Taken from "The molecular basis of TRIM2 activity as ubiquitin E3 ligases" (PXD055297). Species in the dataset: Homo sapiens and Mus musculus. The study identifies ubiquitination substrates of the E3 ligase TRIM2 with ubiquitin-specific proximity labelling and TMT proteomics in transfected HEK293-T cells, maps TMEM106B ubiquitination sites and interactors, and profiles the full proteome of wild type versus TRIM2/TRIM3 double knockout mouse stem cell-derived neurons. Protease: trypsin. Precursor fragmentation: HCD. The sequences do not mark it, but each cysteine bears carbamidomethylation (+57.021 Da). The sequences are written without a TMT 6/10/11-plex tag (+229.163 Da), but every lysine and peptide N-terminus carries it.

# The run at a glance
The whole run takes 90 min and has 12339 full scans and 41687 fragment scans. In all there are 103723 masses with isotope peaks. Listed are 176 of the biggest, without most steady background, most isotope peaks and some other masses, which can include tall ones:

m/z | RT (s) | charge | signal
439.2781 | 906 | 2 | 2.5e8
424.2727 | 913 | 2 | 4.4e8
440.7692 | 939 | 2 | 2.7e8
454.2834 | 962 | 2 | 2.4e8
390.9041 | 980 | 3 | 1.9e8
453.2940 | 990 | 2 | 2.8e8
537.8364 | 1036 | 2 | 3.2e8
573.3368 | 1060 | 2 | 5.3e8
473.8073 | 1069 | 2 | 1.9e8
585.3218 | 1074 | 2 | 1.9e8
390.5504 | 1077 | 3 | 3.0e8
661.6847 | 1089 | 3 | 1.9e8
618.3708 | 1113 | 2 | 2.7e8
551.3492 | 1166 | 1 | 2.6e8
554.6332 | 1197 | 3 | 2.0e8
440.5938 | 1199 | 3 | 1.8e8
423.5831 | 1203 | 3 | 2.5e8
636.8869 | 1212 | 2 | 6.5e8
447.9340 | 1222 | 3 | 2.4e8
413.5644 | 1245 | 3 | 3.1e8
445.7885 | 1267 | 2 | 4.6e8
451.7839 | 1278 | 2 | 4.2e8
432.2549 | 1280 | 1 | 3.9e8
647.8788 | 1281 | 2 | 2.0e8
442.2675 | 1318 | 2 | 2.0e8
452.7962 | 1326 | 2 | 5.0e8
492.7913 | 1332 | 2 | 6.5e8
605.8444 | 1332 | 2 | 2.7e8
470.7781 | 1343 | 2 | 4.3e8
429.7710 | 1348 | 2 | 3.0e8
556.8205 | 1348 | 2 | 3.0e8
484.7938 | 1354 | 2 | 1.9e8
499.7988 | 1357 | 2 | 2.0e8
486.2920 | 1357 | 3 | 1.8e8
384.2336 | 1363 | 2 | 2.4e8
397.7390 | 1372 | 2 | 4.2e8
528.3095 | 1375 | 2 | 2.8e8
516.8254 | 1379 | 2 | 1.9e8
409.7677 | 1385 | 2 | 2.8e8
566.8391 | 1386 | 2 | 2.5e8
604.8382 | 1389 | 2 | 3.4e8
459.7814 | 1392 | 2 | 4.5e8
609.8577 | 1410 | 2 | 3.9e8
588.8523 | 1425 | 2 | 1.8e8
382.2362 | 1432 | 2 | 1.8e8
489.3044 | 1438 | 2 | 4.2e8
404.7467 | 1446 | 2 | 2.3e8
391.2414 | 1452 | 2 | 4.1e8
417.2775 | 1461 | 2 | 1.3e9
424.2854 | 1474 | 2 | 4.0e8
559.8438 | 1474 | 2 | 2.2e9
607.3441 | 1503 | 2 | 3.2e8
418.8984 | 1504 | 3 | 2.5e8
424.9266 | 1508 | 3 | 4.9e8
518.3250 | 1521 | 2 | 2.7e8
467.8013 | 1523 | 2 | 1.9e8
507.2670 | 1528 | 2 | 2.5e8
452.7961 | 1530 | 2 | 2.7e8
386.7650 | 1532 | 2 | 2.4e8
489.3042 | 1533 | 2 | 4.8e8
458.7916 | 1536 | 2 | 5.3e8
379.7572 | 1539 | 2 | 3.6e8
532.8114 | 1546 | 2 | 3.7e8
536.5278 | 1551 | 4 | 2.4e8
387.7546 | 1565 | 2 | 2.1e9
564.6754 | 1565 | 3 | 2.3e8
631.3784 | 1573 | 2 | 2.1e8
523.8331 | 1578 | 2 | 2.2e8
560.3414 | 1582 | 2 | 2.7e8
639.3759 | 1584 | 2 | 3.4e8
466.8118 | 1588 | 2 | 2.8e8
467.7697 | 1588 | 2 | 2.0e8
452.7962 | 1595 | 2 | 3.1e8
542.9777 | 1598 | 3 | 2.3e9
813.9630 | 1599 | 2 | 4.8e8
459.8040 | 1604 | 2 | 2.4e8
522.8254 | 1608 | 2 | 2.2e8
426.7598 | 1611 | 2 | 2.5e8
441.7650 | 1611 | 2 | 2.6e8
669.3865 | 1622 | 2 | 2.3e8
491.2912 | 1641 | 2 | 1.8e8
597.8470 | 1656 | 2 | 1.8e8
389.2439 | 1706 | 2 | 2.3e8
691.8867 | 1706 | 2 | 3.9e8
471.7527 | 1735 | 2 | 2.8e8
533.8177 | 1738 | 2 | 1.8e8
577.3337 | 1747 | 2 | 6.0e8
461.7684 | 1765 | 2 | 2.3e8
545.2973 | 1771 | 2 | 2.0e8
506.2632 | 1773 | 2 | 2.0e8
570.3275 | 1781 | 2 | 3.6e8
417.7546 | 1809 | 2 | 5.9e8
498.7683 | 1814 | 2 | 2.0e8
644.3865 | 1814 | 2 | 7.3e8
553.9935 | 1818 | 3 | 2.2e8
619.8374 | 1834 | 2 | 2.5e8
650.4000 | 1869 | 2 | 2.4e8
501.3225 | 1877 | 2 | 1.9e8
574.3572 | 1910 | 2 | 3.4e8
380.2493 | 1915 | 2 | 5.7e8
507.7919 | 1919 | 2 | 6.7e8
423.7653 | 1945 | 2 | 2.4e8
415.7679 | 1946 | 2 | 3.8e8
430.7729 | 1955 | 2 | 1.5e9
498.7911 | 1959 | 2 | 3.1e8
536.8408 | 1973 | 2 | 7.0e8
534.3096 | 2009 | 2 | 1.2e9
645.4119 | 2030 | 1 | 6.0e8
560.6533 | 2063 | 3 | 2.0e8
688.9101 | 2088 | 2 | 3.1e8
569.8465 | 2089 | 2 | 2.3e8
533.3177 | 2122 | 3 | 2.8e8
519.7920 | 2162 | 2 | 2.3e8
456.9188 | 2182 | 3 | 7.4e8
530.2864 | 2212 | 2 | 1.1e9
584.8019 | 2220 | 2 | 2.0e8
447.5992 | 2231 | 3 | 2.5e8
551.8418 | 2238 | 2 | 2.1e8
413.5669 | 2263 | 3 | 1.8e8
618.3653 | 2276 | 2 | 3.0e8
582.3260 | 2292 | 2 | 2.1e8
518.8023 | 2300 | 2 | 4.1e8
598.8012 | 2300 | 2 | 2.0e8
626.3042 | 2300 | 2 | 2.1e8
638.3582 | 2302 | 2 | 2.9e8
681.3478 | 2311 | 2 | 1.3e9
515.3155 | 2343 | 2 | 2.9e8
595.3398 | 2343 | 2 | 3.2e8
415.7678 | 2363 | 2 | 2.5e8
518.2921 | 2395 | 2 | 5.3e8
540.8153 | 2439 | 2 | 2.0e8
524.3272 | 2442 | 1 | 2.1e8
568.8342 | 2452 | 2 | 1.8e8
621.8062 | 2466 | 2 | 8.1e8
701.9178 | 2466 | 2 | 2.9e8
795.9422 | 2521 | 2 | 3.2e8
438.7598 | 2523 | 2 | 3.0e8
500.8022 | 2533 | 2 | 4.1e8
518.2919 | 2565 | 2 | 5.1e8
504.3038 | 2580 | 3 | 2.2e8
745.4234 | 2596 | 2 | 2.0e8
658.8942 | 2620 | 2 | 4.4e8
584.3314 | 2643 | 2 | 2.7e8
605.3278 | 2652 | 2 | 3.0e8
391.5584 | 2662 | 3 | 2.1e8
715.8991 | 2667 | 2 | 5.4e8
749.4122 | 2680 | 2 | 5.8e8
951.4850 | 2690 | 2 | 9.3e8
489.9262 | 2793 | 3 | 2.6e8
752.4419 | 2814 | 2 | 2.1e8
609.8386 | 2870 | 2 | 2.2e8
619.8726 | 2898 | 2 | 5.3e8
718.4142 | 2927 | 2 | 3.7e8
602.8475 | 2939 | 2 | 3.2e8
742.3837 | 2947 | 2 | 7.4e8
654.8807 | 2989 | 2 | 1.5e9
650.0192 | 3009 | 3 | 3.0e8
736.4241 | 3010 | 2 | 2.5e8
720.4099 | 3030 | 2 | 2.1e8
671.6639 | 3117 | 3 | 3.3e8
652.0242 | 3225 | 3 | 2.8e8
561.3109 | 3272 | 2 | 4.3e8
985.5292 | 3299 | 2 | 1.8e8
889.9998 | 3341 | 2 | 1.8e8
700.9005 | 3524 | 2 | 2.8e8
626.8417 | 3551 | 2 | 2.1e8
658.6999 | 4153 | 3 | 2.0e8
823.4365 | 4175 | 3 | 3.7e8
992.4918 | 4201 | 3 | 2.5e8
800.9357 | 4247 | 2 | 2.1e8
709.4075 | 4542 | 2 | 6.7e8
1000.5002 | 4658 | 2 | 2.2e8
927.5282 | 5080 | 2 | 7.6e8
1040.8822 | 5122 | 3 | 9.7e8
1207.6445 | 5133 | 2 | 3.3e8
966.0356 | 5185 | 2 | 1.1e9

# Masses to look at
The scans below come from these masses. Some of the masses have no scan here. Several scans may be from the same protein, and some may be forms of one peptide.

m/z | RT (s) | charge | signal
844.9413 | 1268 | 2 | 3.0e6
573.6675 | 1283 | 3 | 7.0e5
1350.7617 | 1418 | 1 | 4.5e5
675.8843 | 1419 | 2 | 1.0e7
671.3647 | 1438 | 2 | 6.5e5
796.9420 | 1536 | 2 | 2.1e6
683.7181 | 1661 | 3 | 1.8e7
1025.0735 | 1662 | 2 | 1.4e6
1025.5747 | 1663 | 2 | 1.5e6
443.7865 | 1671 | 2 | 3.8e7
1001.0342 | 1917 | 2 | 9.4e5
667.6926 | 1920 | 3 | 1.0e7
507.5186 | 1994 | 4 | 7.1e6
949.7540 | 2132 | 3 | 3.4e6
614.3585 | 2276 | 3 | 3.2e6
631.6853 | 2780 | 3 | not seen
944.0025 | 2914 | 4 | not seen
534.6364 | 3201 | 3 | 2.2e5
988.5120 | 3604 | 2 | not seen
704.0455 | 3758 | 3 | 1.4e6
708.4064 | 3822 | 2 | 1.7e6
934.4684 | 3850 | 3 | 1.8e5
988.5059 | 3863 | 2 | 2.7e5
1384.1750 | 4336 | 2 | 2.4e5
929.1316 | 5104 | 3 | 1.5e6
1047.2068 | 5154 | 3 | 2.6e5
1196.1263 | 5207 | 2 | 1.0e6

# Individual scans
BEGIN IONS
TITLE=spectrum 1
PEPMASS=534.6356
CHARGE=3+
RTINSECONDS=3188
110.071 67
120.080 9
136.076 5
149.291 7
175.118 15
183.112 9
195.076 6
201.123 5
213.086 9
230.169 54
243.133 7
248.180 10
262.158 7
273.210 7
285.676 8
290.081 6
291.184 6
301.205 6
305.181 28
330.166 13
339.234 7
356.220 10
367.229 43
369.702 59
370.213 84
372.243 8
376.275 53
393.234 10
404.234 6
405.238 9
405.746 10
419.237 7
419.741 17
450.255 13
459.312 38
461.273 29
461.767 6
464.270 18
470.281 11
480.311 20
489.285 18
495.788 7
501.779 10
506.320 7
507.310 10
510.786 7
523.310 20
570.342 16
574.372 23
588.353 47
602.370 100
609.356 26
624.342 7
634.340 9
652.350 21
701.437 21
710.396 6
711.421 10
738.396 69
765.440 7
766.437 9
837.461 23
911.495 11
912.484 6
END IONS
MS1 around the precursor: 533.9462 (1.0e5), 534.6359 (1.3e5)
Rank 1: HLEEVLEM[+15.9949]K
Probability correct: 99%
Fragment ions: 110.071 imm H, 230.169 tag ion, 262.158 y2 2+, 305.181 b3 2+, 339.234 a1, 367.229 b1, 369.702 b4 2+, 376.275 y1, 419.237 b5 2+, 459.312 y2-CH4SO, 480.311 b2, 523.310 y2, 588.353 y3-CH4SO, 609.356 b3, 634.340 y3-H2O, 652.350 y3, 701.437 y4-CH4SO, 738.396 b4, 765.440 y4, 837.461 b5

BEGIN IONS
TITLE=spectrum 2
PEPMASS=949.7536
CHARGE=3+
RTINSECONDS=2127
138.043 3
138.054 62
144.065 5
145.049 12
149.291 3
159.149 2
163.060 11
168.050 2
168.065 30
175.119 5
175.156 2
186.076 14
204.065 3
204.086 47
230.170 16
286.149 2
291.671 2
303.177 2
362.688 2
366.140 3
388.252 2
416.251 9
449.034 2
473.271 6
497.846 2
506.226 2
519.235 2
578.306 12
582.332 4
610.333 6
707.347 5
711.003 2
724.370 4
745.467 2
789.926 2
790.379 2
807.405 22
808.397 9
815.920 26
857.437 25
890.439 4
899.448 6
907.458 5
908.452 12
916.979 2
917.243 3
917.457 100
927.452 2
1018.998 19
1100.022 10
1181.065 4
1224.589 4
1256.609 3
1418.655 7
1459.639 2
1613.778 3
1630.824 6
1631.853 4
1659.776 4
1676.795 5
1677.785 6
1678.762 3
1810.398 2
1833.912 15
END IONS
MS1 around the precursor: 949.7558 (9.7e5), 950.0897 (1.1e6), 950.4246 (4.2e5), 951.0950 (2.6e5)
Rank 1: WGHN[+1216.4229]VTEFQQR
Probability correct: 90%
Fragment ions: 138.054 HexNAc fragment, 144.065 HexNAc fragment, 168.065 HexNAc-2H2O, 175.119 y1, 186.076 HexNAc-H2O, 204.086 HexNAc, 230.170 tag ion, 286.149 y2-NH3, 303.177 y2, 362.688 b4 2+, 366.140 HexHexNAc, 388.252 a1, 416.251 b1, 473.271 b2, 506.226 internal TEFQ, 578.306 y4, 582.332 a3, 610.333 b3, 707.347 y5, 724.370 b4, 790.379 y6-H2O, 808.397 y6, 815.920 Y0 2+, 890.439 y7-NH3, 907.458 y7, 917.457 Y1 2+, 1018.998 Y2 2+, 1100.022 Y3 2+, 1181.065 Y4 2+, 1630.824 Y0, 1833.912 Y1

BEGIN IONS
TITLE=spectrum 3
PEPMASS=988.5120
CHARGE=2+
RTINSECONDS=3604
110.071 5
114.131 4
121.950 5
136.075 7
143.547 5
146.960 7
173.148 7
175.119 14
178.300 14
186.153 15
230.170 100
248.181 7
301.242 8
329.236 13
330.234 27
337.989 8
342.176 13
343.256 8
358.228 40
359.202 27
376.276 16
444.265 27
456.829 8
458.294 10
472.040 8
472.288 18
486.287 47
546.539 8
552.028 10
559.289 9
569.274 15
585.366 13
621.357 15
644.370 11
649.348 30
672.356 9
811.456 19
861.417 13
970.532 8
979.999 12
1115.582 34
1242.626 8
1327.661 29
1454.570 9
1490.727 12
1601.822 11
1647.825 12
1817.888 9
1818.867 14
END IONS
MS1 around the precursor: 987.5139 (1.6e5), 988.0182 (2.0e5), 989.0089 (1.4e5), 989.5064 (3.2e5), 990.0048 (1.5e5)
Rank 1: QQYPDW[+3.9949]NPEILPSR
Probability correct: 90%
Fragment ions: 136.075 imm Y, 175.119 y1, 230.170 tag ion, 330.234 a1, 342.176 y3-NH3, 358.228 b1, 359.202 y3, 458.294 a2, 472.288 y4, 486.287 b2, 585.366 y5, 621.357 a3, 649.348 b3, 811.456 y7, 861.417 b5, 979.999 prec-NH3 2+, 1115.582 y9, 1327.661 y11, 1490.727 y12

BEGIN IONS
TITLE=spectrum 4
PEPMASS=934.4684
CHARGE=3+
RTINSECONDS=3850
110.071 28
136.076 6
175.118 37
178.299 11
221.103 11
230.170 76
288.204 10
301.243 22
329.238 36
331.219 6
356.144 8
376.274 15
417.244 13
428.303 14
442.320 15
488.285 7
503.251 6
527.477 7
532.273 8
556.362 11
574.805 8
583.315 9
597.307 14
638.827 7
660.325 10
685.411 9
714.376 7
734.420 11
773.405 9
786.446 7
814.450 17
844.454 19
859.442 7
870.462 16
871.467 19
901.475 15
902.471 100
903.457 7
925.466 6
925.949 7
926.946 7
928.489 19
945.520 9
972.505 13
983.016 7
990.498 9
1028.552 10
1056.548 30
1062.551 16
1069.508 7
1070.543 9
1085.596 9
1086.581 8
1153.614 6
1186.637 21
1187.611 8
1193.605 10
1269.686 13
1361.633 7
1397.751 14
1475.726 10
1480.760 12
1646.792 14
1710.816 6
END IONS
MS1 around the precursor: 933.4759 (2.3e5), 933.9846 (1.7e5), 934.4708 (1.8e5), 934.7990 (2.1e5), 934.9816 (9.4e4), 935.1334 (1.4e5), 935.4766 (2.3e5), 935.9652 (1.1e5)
Rank 1: VVQEENQHM[+15.9949]QM[+15.9949]TIQALQDELR
Probability correct: 90%
Fragment ions: 110.071 imm H, 175.118 y1, 230.170 tag ion, 288.204 y2, 301.243 a1, 329.238 b1, 417.244 y3, 428.303 b2, 532.273 y4, 556.362 b3, 597.307 b8 2+, 660.325 y5, 685.411 b4, 773.405 y6, 814.450 b5, 844.454 y7, 928.489 b6, 972.505 y8, 1028.552 a7, 1056.548 b7, 1085.596 y9, 1186.637 y10, 1193.605 b8

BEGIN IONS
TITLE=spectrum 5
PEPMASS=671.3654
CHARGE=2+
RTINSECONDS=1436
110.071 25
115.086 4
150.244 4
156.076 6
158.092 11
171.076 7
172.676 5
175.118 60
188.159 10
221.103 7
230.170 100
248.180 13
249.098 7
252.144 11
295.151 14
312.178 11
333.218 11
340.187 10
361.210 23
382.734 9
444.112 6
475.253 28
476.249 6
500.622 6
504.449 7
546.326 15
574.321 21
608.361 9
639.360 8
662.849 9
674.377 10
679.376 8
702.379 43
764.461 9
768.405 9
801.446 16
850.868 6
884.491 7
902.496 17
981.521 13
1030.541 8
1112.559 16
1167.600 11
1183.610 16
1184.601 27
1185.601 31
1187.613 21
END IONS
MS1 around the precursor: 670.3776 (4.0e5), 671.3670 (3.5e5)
Rank 1: MNVQVTQHR
Probability correct: 99%
Fragment ions: 110.071 imm H, 158.092 y1-NH3, 175.118 y1, 230.170 tag ion, 295.151 y2-NH3, 312.178 y2, 333.218 a1, 361.210 b1, 475.253 b2, 546.326 a3, 574.321 b3, 662.849 prec-NH3 2+, 702.379 b4, 768.405 y6, 801.446 b5, 884.491 b6-H2O, 902.496 b6, 981.521 y8

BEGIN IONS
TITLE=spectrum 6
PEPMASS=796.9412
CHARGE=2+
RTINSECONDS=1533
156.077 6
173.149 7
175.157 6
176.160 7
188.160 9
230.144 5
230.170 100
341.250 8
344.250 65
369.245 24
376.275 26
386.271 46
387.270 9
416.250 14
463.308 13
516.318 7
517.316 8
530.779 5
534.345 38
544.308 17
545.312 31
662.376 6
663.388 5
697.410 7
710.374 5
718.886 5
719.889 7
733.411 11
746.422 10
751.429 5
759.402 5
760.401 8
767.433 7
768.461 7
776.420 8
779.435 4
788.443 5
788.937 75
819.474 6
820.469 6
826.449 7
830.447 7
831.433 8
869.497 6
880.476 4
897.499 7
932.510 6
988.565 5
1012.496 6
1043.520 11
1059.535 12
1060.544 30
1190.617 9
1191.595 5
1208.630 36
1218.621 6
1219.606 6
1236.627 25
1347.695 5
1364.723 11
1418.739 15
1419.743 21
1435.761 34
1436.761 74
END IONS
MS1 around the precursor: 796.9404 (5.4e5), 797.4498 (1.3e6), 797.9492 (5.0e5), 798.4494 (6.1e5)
Rank 1: RFENAPDSAK
Probability correct: 98%
Fragment ions: 230.170 tag ion, 376.275 y1, 386.271 b1, 516.318 b2-NH3, 517.316 y3-NH3, 530.779 y8 2+, 534.345 y3, 662.376 b3, 746.422 y5, 759.402 b4-NH3, 776.420 b4, 788.443 prec-NH3 2+, 830.447 b5-NH3, 1043.520 y8-NH3, 1059.535 b7, 1060.544 y8

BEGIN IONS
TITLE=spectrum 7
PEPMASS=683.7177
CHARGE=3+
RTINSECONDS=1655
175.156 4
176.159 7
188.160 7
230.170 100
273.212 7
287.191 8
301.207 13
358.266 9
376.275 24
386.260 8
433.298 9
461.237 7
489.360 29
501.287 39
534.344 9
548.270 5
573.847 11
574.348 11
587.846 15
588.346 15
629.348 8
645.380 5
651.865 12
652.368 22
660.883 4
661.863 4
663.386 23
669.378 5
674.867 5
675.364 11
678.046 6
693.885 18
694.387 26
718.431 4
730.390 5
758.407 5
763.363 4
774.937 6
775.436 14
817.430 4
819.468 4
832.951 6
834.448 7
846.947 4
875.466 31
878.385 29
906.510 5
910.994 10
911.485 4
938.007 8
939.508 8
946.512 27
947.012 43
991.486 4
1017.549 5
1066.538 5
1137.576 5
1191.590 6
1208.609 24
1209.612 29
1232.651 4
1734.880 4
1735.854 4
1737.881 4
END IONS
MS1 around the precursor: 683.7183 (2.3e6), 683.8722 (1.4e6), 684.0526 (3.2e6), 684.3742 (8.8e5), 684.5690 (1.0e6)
Rank 1: GVDQTSKPDETGK
Probability correct: 99%
Fragment ions: 230.170 tag ion, 287.191 b1, 358.266 a2, 376.275 y1, 386.260 b2, 433.298 y2, 501.287 b3, 534.344 y3, 587.846 b7 2+, 588.346 b7 2+ isotope, 629.348 b4, 645.380 y4-H2O, 651.865 y8-NH3 2+, 663.386 y4, 678.046 prec-NH3 3+, 693.885 b9 2+, 694.387 b9 2+ isotope, 730.390 b5, 758.407 b10 2+, 774.937 y10 2+, 817.430 b6, 875.466 y6

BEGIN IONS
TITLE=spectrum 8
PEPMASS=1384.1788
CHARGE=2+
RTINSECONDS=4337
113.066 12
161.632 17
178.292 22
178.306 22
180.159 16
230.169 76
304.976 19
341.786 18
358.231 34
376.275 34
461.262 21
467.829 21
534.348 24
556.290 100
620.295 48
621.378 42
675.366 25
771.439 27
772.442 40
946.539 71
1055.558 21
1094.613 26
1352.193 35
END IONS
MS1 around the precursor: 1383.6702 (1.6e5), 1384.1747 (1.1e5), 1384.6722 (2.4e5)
Rank 1: QM[+15.9949]DFPGESSSQSFFPVESGTK via the M+1 peak
Probability correct: 85%
Fragment ions: 230.169 tag ion, 358.231 b1, 376.275 y1, 534.348 y3, 620.295 b3, 621.378 y4, 946.539 y7

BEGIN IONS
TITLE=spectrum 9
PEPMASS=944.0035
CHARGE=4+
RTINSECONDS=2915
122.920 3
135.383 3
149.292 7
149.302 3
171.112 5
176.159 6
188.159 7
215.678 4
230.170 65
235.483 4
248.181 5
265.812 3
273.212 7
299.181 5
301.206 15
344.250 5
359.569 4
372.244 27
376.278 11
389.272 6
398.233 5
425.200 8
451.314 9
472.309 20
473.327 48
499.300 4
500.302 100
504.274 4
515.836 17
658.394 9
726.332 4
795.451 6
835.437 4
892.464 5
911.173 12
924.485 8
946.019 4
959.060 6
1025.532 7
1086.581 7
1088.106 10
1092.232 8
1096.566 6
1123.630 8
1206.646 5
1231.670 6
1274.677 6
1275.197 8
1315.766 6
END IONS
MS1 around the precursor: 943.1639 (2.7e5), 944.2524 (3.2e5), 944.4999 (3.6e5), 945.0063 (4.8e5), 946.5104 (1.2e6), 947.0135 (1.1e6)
Rank 1: AAQPPTETAESSQAEEEKDAVDEAKPK
Probability correct: 99%
Fragment ions: 171.112 internal AV, 230.170 tag ion, 273.212 a1, 301.206 b1, 344.250 a2, 372.244 b2, 376.278 y1, 425.200 internal PPTE, 451.314 y4 2+, 472.309 a3, 473.327 y2, 500.302 b3, 515.836 y5 2+, 658.394 y8 2+, 795.451 b6, 924.485 b7, 959.060 y11 2+, 1025.532 b8, 1088.106 y13 2+, 1096.566 b9, 1123.630 y14 2+, 1274.677 y17 2+

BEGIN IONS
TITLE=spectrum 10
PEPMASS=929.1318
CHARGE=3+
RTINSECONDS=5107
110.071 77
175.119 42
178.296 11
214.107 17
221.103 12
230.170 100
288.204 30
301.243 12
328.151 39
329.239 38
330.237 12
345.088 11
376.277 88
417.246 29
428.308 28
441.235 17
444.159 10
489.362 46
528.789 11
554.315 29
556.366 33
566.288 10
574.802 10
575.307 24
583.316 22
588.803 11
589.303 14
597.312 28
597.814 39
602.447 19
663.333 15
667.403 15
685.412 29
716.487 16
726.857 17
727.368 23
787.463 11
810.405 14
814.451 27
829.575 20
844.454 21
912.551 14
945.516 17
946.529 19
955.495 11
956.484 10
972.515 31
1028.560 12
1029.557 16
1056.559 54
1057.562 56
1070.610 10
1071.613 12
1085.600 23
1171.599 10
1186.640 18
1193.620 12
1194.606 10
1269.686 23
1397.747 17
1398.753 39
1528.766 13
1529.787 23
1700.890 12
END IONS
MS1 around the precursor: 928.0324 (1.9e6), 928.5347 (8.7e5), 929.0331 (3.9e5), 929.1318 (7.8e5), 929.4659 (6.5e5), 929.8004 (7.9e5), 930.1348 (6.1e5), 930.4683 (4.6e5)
Against scan 4, the neutral mass is about 16.01 Da lighter. Shared peaks include that scan's b8 2+, y1, y2, y3, y7, y8, y9 and y10.
Rank 1: VVQEENQHMQM[+15.9949]TIQALQDELR
Probability correct: 95%
Other contenders: VVQEENQHM[+15.9949]QMTIQALQDELR [5%]
Fragment ions, assuming the first: 110.071 imm H, 175.119 y1, 230.170 tag ion, 288.204 y2, 301.243 a1, 329.239 b1, 417.246 y3, 428.308 b2, 556.366 b3, 588.803 b8-NH3 2+, 589.303 b8-NH3 2+ isotope, 597.312 b8 2+, 597.814 b8 2+ isotope, 667.403 b4-H2O, 685.412 b4, 726.857 b10 2+, 814.451 b5, 844.454 y7, 955.495 y8-NH3, 972.515 y8, 1028.560 a7, 1056.559 b7, 1057.562 b7 isotope, 1085.600 y9, 1186.640 y10, 1193.620 b8, 1269.686 y11-CH4SO, 1397.747 y12-CH4SO

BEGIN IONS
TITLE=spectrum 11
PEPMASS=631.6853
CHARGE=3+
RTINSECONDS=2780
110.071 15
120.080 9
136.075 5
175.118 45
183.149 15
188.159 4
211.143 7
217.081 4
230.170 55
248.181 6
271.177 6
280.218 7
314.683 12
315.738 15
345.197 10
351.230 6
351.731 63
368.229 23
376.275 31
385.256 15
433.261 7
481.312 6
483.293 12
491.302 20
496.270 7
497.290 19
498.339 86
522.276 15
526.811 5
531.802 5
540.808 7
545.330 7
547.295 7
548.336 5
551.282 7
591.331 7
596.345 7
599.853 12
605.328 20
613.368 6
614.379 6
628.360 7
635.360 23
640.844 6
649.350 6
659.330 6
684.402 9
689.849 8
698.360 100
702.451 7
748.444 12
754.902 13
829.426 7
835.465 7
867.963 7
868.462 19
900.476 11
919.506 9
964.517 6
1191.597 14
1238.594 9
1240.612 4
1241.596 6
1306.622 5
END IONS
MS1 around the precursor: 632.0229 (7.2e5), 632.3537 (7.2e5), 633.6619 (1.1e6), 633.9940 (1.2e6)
Rank 1: KDYQSEADLPIR
Probability correct: 99%
Fragment ions: 136.075 imm Y, 175.118 y1, 183.149 internal LP-CO, 211.143 internal LP, 217.081 internal SE, 230.170 tag ion, 271.177 y2-NH3, 351.731 b2 2+, 368.229 y3-NH3, 385.256 y3, 433.261 b3 2+, 481.312 y4-NH3, 497.290 b4 2+, 498.339 y4, 531.802 b5-H2O 2+, 540.808 b5 2+, 605.328 b6 2+, 613.368 y5, 640.844 b7 2+, 684.402 y6, 689.849 b8-NH3 2+, 698.360 b8 2+, 702.451 b2, 754.902 b9 2+, 900.476 y8, 1191.597 y10, 1306.622 y11

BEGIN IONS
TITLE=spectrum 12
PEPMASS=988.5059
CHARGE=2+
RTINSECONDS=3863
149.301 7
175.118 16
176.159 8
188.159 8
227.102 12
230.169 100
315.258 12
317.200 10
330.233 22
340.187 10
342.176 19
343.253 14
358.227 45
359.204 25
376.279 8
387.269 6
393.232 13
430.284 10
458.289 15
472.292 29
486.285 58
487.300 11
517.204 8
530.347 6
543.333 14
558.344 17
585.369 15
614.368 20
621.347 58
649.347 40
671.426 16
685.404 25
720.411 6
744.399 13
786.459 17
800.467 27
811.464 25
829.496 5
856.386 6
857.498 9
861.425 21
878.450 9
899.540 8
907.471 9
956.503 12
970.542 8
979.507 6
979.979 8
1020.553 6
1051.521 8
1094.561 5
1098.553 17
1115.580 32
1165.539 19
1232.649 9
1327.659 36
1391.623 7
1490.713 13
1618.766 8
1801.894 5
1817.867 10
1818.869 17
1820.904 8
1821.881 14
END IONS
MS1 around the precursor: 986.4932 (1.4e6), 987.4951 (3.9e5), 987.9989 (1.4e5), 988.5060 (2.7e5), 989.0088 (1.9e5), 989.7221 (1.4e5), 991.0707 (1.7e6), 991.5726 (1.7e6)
Same precursor as scan 3, but 4 min later. The peaks in common include that scan's b5, y1, y3, y5, y7, y9, y11 and y12.
Rank 1: QQYPDW[+3.9949]NPEILPSR
Probability correct: 90%
Fragment ions: 175.118 y1, 227.102 internal PE, 230.169 tag ion, 330.233 a1, 340.187 internal PEI, 342.176 y3-NH3, 358.227 b1, 359.204 y3, 458.289 a2, 486.285 b2, 517.204 internal PDW[+3.9949]N, 585.369 y5, 621.347 a3, 649.347 b3, 811.464 y7, 861.425 b5, 1098.553 y9-NH3, 1115.580 y9, 1165.539 b7, 1327.659 y11, 1490.713 y12, 1618.766 y13, 1801.894 b13

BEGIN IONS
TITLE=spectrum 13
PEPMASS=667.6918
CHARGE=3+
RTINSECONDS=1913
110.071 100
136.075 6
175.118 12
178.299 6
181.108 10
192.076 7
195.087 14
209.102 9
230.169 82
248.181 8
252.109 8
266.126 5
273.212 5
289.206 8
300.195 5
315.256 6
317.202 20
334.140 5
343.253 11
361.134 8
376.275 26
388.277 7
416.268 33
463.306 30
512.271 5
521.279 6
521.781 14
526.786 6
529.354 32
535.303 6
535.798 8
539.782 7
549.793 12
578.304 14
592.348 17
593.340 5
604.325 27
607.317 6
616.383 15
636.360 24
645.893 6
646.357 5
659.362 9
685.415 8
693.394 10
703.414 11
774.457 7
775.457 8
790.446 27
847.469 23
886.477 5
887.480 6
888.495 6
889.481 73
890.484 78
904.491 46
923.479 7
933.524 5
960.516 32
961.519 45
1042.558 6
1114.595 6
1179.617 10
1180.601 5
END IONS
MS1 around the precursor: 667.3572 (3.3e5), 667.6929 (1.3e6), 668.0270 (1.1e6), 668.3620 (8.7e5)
Rank 1: SVISSADAHGGPTESK
Probability correct: 99%
Fragment ions: 110.071 imm H, 181.108 internal AH-CO, 195.087 internal HG, 209.102 internal AH, 230.169 tag ion, 252.109 internal HGG, 266.126 internal AHG, 289.206 a1, 317.202 b1, 361.134 internal SSAD, 376.275 y1, 388.277 a2, 416.268 b2, 463.306 y2, 512.271 y8-H2O 2+, 521.279 y8 2+, 529.354 b3, 592.348 y3, 616.383 b4, 693.394 y4, 703.414 b5, 774.457 b6, 790.446 y5, 847.469 y6, 886.477 y7-H2O, 889.481 b7, 890.484 b7 isotope, 904.491 y7, 960.516 b8

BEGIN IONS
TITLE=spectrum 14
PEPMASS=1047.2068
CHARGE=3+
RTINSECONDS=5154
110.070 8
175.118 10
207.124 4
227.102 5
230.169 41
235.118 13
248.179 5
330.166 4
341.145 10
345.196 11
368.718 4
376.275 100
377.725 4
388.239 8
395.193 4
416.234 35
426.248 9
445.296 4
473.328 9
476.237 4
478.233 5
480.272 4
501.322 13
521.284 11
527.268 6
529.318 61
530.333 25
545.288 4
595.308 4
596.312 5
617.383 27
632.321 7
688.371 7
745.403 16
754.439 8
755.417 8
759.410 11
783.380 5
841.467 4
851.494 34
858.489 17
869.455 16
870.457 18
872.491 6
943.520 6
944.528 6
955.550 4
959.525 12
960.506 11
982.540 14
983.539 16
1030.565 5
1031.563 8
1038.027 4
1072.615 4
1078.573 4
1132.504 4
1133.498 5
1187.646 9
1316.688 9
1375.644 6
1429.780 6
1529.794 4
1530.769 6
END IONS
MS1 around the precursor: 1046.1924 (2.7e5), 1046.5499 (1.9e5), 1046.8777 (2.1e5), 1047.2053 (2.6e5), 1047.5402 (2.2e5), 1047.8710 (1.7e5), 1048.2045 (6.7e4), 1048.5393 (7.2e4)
Rank 1: NSNSLLTLDELIDQDDCIPHSGPK
Probability correct: 99%
Fragment ions: 110.070 imm H, 230.169 tag ion, 330.166 internal TLD, 368.718 y5-H2O 2+, 376.275 y1, 377.725 y5 2+, 426.248 y6 2+, 473.328 y2, 545.288 b3, 617.383 y4, 632.321 b4, 745.403 b5, 754.439 y5, 841.467 b6-NH3, 851.494 y6, 858.489 b6, 959.525 b7, 1072.615 b8, 1187.646 b9, 1316.688 b10, 1429.780 b11

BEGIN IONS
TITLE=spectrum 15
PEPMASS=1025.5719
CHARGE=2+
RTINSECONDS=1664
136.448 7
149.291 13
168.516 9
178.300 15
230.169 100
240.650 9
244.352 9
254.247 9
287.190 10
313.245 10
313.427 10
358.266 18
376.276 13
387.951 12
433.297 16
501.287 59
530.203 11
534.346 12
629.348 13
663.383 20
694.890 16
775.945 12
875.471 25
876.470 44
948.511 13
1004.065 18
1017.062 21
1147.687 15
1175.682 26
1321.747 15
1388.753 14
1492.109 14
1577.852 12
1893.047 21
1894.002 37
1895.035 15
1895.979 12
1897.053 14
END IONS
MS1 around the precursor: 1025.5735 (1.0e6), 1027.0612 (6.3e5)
Rank 1: GVDQTSKPDETGK via the M+1 peak
Probability correct: 98%
Fragment ions: 230.169 tag ion, 287.190 b1, 358.266 a2, 376.276 y1, 433.297 y2, 501.287 b3, 534.346 y3, 629.348 b4, 663.383 y4, 875.471 y6, 876.470 y6 isotope

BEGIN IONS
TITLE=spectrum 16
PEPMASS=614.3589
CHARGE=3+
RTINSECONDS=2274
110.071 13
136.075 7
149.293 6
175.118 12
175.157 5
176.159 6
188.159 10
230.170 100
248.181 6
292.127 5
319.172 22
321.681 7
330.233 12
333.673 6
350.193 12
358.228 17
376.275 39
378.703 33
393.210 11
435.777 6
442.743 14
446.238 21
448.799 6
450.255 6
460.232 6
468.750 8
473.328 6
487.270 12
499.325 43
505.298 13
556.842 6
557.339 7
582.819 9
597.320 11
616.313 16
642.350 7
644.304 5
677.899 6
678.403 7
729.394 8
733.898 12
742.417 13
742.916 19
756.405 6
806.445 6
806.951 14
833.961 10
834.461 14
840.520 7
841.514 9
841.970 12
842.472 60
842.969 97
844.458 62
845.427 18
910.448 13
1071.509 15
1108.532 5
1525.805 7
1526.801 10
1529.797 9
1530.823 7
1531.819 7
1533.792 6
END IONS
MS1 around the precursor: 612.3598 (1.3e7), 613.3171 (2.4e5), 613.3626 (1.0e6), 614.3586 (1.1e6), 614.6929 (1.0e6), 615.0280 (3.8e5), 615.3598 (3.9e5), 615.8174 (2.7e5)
Rank 1: QEEIDTYKK
Probability correct: 99%
Fragment ions: 136.075 imm Y, 230.170 tag ion, 330.233 a1, 358.228 b1, 376.275 y1, 448.799 y3 2+, 487.270 b2, 499.325 y4 2+, 556.842 y5 2+, 557.339 y5 2+ isotope, 616.313 b3, 677.899 y7 2+, 678.403 y7 2+ isotope, 729.394 b4, 742.417 y8 2+, 742.916 y8 2+ isotope, 1108.532 b7

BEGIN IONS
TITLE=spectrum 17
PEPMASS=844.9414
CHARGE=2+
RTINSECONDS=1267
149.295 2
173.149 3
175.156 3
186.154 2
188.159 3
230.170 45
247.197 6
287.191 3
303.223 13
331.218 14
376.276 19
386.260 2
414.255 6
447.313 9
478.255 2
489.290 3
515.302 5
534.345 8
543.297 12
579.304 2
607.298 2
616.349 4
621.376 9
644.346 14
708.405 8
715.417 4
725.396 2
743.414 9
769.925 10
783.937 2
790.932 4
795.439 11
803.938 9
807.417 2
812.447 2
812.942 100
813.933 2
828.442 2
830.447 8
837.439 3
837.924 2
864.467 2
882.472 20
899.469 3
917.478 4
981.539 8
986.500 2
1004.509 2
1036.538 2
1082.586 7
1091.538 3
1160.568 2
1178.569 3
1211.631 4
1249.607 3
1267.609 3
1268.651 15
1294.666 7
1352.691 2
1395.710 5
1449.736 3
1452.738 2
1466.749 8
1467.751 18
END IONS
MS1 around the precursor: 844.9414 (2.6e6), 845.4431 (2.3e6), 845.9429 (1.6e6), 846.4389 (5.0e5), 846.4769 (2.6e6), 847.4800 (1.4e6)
Rank 1: TM[+15.9949]ETVSSSSSAK
Probability correct: 99%
Fragment ions: 230.170 tag ion, 303.223 a1, 331.218 b1, 376.276 y1, 414.255 b2-CH4SO, 447.313 y2, 478.255 b2, 534.345 y3, 543.297 b3-CH4SO, 579.304 a3, 607.298 b3, 621.376 y4, 644.346 b4-CH4SO, 708.405 y5, 743.414 b5-CH4SO, 795.439 y6, 807.417 b5, 812.942 prec-CH4SO 2+, 830.447 b6-CH4SO, 864.467 y7-H2O, 882.472 y7, 917.478 b7-CH4SO, 981.539 y8, 1004.509 b8-CH4SO, 1082.586 y9, 1091.538 b9-CH4SO, 1178.569 b10-CH4SO, 1211.631 y10, 1249.607 b11-CH4SO, 1294.666 y11-CH4SO

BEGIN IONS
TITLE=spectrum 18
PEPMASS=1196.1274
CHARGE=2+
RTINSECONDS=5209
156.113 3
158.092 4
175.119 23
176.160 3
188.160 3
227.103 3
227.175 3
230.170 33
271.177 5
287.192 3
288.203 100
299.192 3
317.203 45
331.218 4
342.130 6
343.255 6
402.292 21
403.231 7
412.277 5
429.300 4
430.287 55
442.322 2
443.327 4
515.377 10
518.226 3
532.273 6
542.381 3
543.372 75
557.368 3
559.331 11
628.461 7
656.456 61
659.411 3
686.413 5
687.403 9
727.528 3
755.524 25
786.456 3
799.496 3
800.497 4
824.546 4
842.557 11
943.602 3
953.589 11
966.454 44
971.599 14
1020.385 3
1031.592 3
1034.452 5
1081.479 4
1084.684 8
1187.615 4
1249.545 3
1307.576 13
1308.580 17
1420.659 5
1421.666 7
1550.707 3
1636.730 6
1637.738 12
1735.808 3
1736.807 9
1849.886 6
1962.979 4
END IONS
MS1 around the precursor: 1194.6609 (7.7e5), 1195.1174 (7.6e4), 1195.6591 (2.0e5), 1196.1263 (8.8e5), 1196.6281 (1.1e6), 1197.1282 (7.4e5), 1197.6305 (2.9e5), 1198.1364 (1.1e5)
Rank 1: SILLVSELPEDGFTEEDIR
Probability correct: 99%
Fragment ions: 158.092 y1-NH3, 175.119 y1, 227.103 internal PE, 227.175 internal IL, 230.170 tag ion, 271.177 y2-NH3, 288.203 y2, 317.203 b1, 342.130 internal PED, 402.292 a2, 403.231 y3, 412.277 b2-H2O, 430.287 b2, 515.377 a3, 532.273 y4, 543.372 b3, 628.461 a4, 656.456 b4, 727.528 a5, 755.524 b5, 824.546 b6-H2O, 842.557 b6, 943.602 a7, 953.589 b7-H2O, 966.454 y8, 971.599 b7, 1081.479 y9, 1084.684 b8, 1187.615 prec-NH3 2+, 1307.576 y11, 1308.580 y11 isotope, 1420.659 y12, 1421.666 y12 isotope, 1636.730 y14, 1735.808 y15

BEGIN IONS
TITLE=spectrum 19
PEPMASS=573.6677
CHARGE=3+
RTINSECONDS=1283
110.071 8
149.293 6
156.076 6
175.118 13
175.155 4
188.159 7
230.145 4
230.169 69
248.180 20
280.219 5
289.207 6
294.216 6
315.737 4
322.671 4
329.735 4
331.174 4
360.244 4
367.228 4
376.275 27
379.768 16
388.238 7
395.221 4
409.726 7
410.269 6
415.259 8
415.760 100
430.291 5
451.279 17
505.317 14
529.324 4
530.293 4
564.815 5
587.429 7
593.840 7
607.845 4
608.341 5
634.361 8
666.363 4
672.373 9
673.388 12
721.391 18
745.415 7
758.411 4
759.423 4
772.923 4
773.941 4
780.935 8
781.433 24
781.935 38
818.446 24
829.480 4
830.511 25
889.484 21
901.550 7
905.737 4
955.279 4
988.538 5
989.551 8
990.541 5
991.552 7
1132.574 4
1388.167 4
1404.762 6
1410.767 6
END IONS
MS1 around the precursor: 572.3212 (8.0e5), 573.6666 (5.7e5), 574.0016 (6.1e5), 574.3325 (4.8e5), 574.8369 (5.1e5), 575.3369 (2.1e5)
Rank 1: KAGDAPSEEK
Probability correct: 99%
Fragment ions: 230.169 tag ion, 294.216 b1 2+, 329.735 b2 2+, 376.275 y1, 409.726 y5 2+, 415.760 b4 2+, 451.279 b5 2+, 505.317 y2, 587.429 b1, 607.845 b8 2+, 608.341 b8 2+ isotope, 634.361 y3, 721.391 y4, 818.446 y5, 830.511 b4, 889.484 y6, 901.550 b5, 1132.574 y9

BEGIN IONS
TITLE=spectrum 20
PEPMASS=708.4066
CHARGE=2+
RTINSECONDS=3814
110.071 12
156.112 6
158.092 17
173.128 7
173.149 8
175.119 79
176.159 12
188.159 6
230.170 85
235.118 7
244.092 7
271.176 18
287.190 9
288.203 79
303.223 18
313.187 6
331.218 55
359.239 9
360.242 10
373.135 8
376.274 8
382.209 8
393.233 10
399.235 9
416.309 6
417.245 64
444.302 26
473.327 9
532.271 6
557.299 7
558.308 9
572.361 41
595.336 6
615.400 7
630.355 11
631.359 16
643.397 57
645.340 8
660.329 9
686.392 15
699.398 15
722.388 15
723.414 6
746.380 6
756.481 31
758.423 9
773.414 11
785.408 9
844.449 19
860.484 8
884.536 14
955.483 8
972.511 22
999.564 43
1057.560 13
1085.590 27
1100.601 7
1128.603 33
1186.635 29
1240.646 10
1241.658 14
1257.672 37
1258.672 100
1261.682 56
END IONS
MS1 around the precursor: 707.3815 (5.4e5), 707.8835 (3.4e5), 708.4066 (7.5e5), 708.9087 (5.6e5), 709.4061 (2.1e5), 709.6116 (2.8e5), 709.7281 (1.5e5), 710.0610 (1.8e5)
Compared with scan 10, the neutral mass is about 1369.57 Da lighter. The peaks in common include that scan's y1, y2, y3, y7, y8 and y9.
Rank 1: TIQALQDELR
Probability correct: 99%
Fragment ions: 158.092 y1-NH3, 175.119 y1, 230.170 tag ion, 244.092 internal QD, 271.176 y2-NH3, 288.203 y2, 303.223 a1, 313.187 internal IQA, 331.218 b1, 373.135 internal QDE, 399.235 y3-H2O, 416.309 a2, 417.245 y3, 444.302 b2, 532.271 y4, 572.361 b3, 615.400 a4, 643.397 b4, 660.329 y5, 699.398 prec-H2O 2+, 756.481 b5, 773.414 y6, 844.449 y7, 884.536 b6, 955.483 y8-NH3, 972.511 y8, 999.564 b7, 1085.590 y9, 1128.603 b8

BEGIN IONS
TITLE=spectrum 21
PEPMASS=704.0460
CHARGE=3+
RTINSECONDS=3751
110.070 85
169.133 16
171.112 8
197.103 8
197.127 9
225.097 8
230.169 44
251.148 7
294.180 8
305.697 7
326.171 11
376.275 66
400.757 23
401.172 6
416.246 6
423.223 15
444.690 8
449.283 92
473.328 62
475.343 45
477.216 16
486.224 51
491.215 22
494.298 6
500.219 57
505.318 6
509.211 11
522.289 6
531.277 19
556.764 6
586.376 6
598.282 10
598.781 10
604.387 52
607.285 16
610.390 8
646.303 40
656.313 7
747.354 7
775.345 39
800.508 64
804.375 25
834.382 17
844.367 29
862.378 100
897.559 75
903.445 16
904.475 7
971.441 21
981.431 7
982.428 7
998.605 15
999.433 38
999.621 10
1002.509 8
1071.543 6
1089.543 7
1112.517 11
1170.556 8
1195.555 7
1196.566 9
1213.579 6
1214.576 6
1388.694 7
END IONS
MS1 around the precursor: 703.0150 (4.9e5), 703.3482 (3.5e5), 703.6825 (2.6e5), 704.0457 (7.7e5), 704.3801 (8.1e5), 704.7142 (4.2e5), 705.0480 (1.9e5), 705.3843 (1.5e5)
Rank 1: WDDESHITPPVEVK
Probability correct: 99%
Fragment ions: 110.070 imm H, 169.133 internal PV-CO, 197.103 internal SH-CO, 197.127 internal PV, 225.097 internal SH, 230.169 tag ion, 251.148 internal HI, 294.180 y3-NH3 2+, 326.171 internal PVE, 376.275 y1, 400.757 y5 2+, 416.246 b1, 423.223 internal PPVE, 449.283 y6 2+, 475.343 y2, 491.215 b6-H2O 2+, 500.219 b6 2+, 522.289 internal PPVEV, 531.277 b2, 556.764 b7 2+, 586.376 y3-H2O, 598.282 b8-H2O 2+, 598.781 b8-H2O 2+ isotope, 604.387 y3, 607.285 b8 2+, 646.303 b3, 747.354 a4, 775.345 b4, 800.508 y5, 834.382 a5, 844.367 b5-H2O, 862.378 b5, 897.559 y6, 971.441 a6, 981.431 b6-H2O, 982.428 b6-H2O isotope, 998.605 y7, 999.433 b6, 1112.517 b7, 1195.555 b8-H2O, 1196.566 b8-H2O isotope

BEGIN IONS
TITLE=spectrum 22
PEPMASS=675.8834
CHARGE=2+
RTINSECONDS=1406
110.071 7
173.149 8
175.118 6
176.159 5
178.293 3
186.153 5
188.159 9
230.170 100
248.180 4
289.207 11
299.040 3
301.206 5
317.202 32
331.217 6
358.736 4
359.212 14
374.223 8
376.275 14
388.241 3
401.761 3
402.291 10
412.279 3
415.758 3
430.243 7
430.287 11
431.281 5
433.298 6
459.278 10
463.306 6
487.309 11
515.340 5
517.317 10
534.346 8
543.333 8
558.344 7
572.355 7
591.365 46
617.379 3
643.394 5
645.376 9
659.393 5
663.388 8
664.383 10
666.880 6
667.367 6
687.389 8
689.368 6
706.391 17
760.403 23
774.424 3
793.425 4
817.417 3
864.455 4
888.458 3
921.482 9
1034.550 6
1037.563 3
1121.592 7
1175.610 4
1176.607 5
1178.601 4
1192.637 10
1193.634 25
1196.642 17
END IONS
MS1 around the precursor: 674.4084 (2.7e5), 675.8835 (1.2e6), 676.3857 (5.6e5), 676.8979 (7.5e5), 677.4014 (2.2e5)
Rank 1: SGLAESNSK
Probability correct: 99%
Fragment ions: 230.170 tag ion, 289.207 a1, 317.202 b1, 374.223 b2, 376.275 y1, 463.306 y2, 487.309 b3, 558.344 b4, 659.393 a5, 664.383 y4, 666.880 prec-H2O 2+, 667.367 prec-NH3 2+, 687.389 b5, 774.424 b6, 793.425 y5, 864.455 y6, 888.458 b7, 1034.550 y8

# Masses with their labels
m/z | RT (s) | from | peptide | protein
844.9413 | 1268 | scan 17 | TM[+15.9949]ETVSSSSSAK | Znf638
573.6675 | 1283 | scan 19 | KAGDAPSEEK | Gap43
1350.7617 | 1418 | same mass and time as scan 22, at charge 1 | SGLAESNSK | Znf638
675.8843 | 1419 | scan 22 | SGLAESNSK | Znf638
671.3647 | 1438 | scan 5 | MNVQVTQHR | Znf638
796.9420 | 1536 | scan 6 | RFENAPDSAK | Erc1
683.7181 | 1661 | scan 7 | GVDQTSKPDETGK | a variant or close relative of Znf638
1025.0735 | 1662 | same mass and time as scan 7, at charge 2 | GVDQTSKPDETGK | a variant or close relative of Znf638
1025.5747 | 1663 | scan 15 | GVDQTSKPDETGK via the M+1 peak | a variant or close relative of Znf638
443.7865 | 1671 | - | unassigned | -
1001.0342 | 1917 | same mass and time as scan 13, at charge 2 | SVISSADAHGGPTESK | Znf638
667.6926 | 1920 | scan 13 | SVISSADAHGGPTESK | Znf638
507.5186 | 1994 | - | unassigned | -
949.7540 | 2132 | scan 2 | WGHN[+1216.4229]VTEFQQR | Ero1a
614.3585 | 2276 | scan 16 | QEEIDTYKK | Erc1
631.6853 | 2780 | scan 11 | KDYQSEADLPIR | Znf638
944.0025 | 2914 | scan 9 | AAQPPTETAESSQAEEEKDAVDEAKPK | Gap43
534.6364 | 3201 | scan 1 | HLEEVLEM[+15.9949]K | Erc1
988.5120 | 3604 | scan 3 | QQYPDW[+3.9949]NPEILPSR | Znf638
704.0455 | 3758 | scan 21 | WDDESHITPPVEVK | Znf638
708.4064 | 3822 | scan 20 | TIQALQDELR | Erc1 (or a close relative)
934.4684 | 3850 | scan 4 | VVQEENQHM[+15.9949]QM[+15.9949]TIQALQDELR | Erc1
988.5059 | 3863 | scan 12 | QQYPDW[+3.9949]NPEILPSR | Znf638
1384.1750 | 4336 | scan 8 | QM[+15.9949]DFPGESSSQSFFPVESGTK via the M+1 peak | Znf638
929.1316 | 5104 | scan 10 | VVQEENQHMQM[+15.9949]TIQALQDELR (site uncertain) | Erc1
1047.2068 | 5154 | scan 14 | NSNSLLTLDELIDQDDCIPHSGPK | Znf638
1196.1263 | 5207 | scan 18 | SILLVSELPEDGFTEEDIR | Znf638

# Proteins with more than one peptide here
- Scans 1, 4, 6, 10, 16 and 20: 5 peptides of ELKS/Rab6-interacting/CAST family member 1 (Erc1, Q99MI1). These scans cover residues 217-237, 367-376, 644-652 and 923-931 of its 1120 residues. 1 of the peptides could also come from a close relative.
- Scans 3, 5, 7, 8, 11, 12, 13, 14, 15, 17, 18, 21 and 22: 11 peptides of Zinc finger protein 638 (Znf638, Q61464) or of its close relatives.
- Scans 9 and 19: 2 peptides of Neuromodulin (Gap43, P06837). These scans cover residues 104-113 and 182-208 of its 227 residues.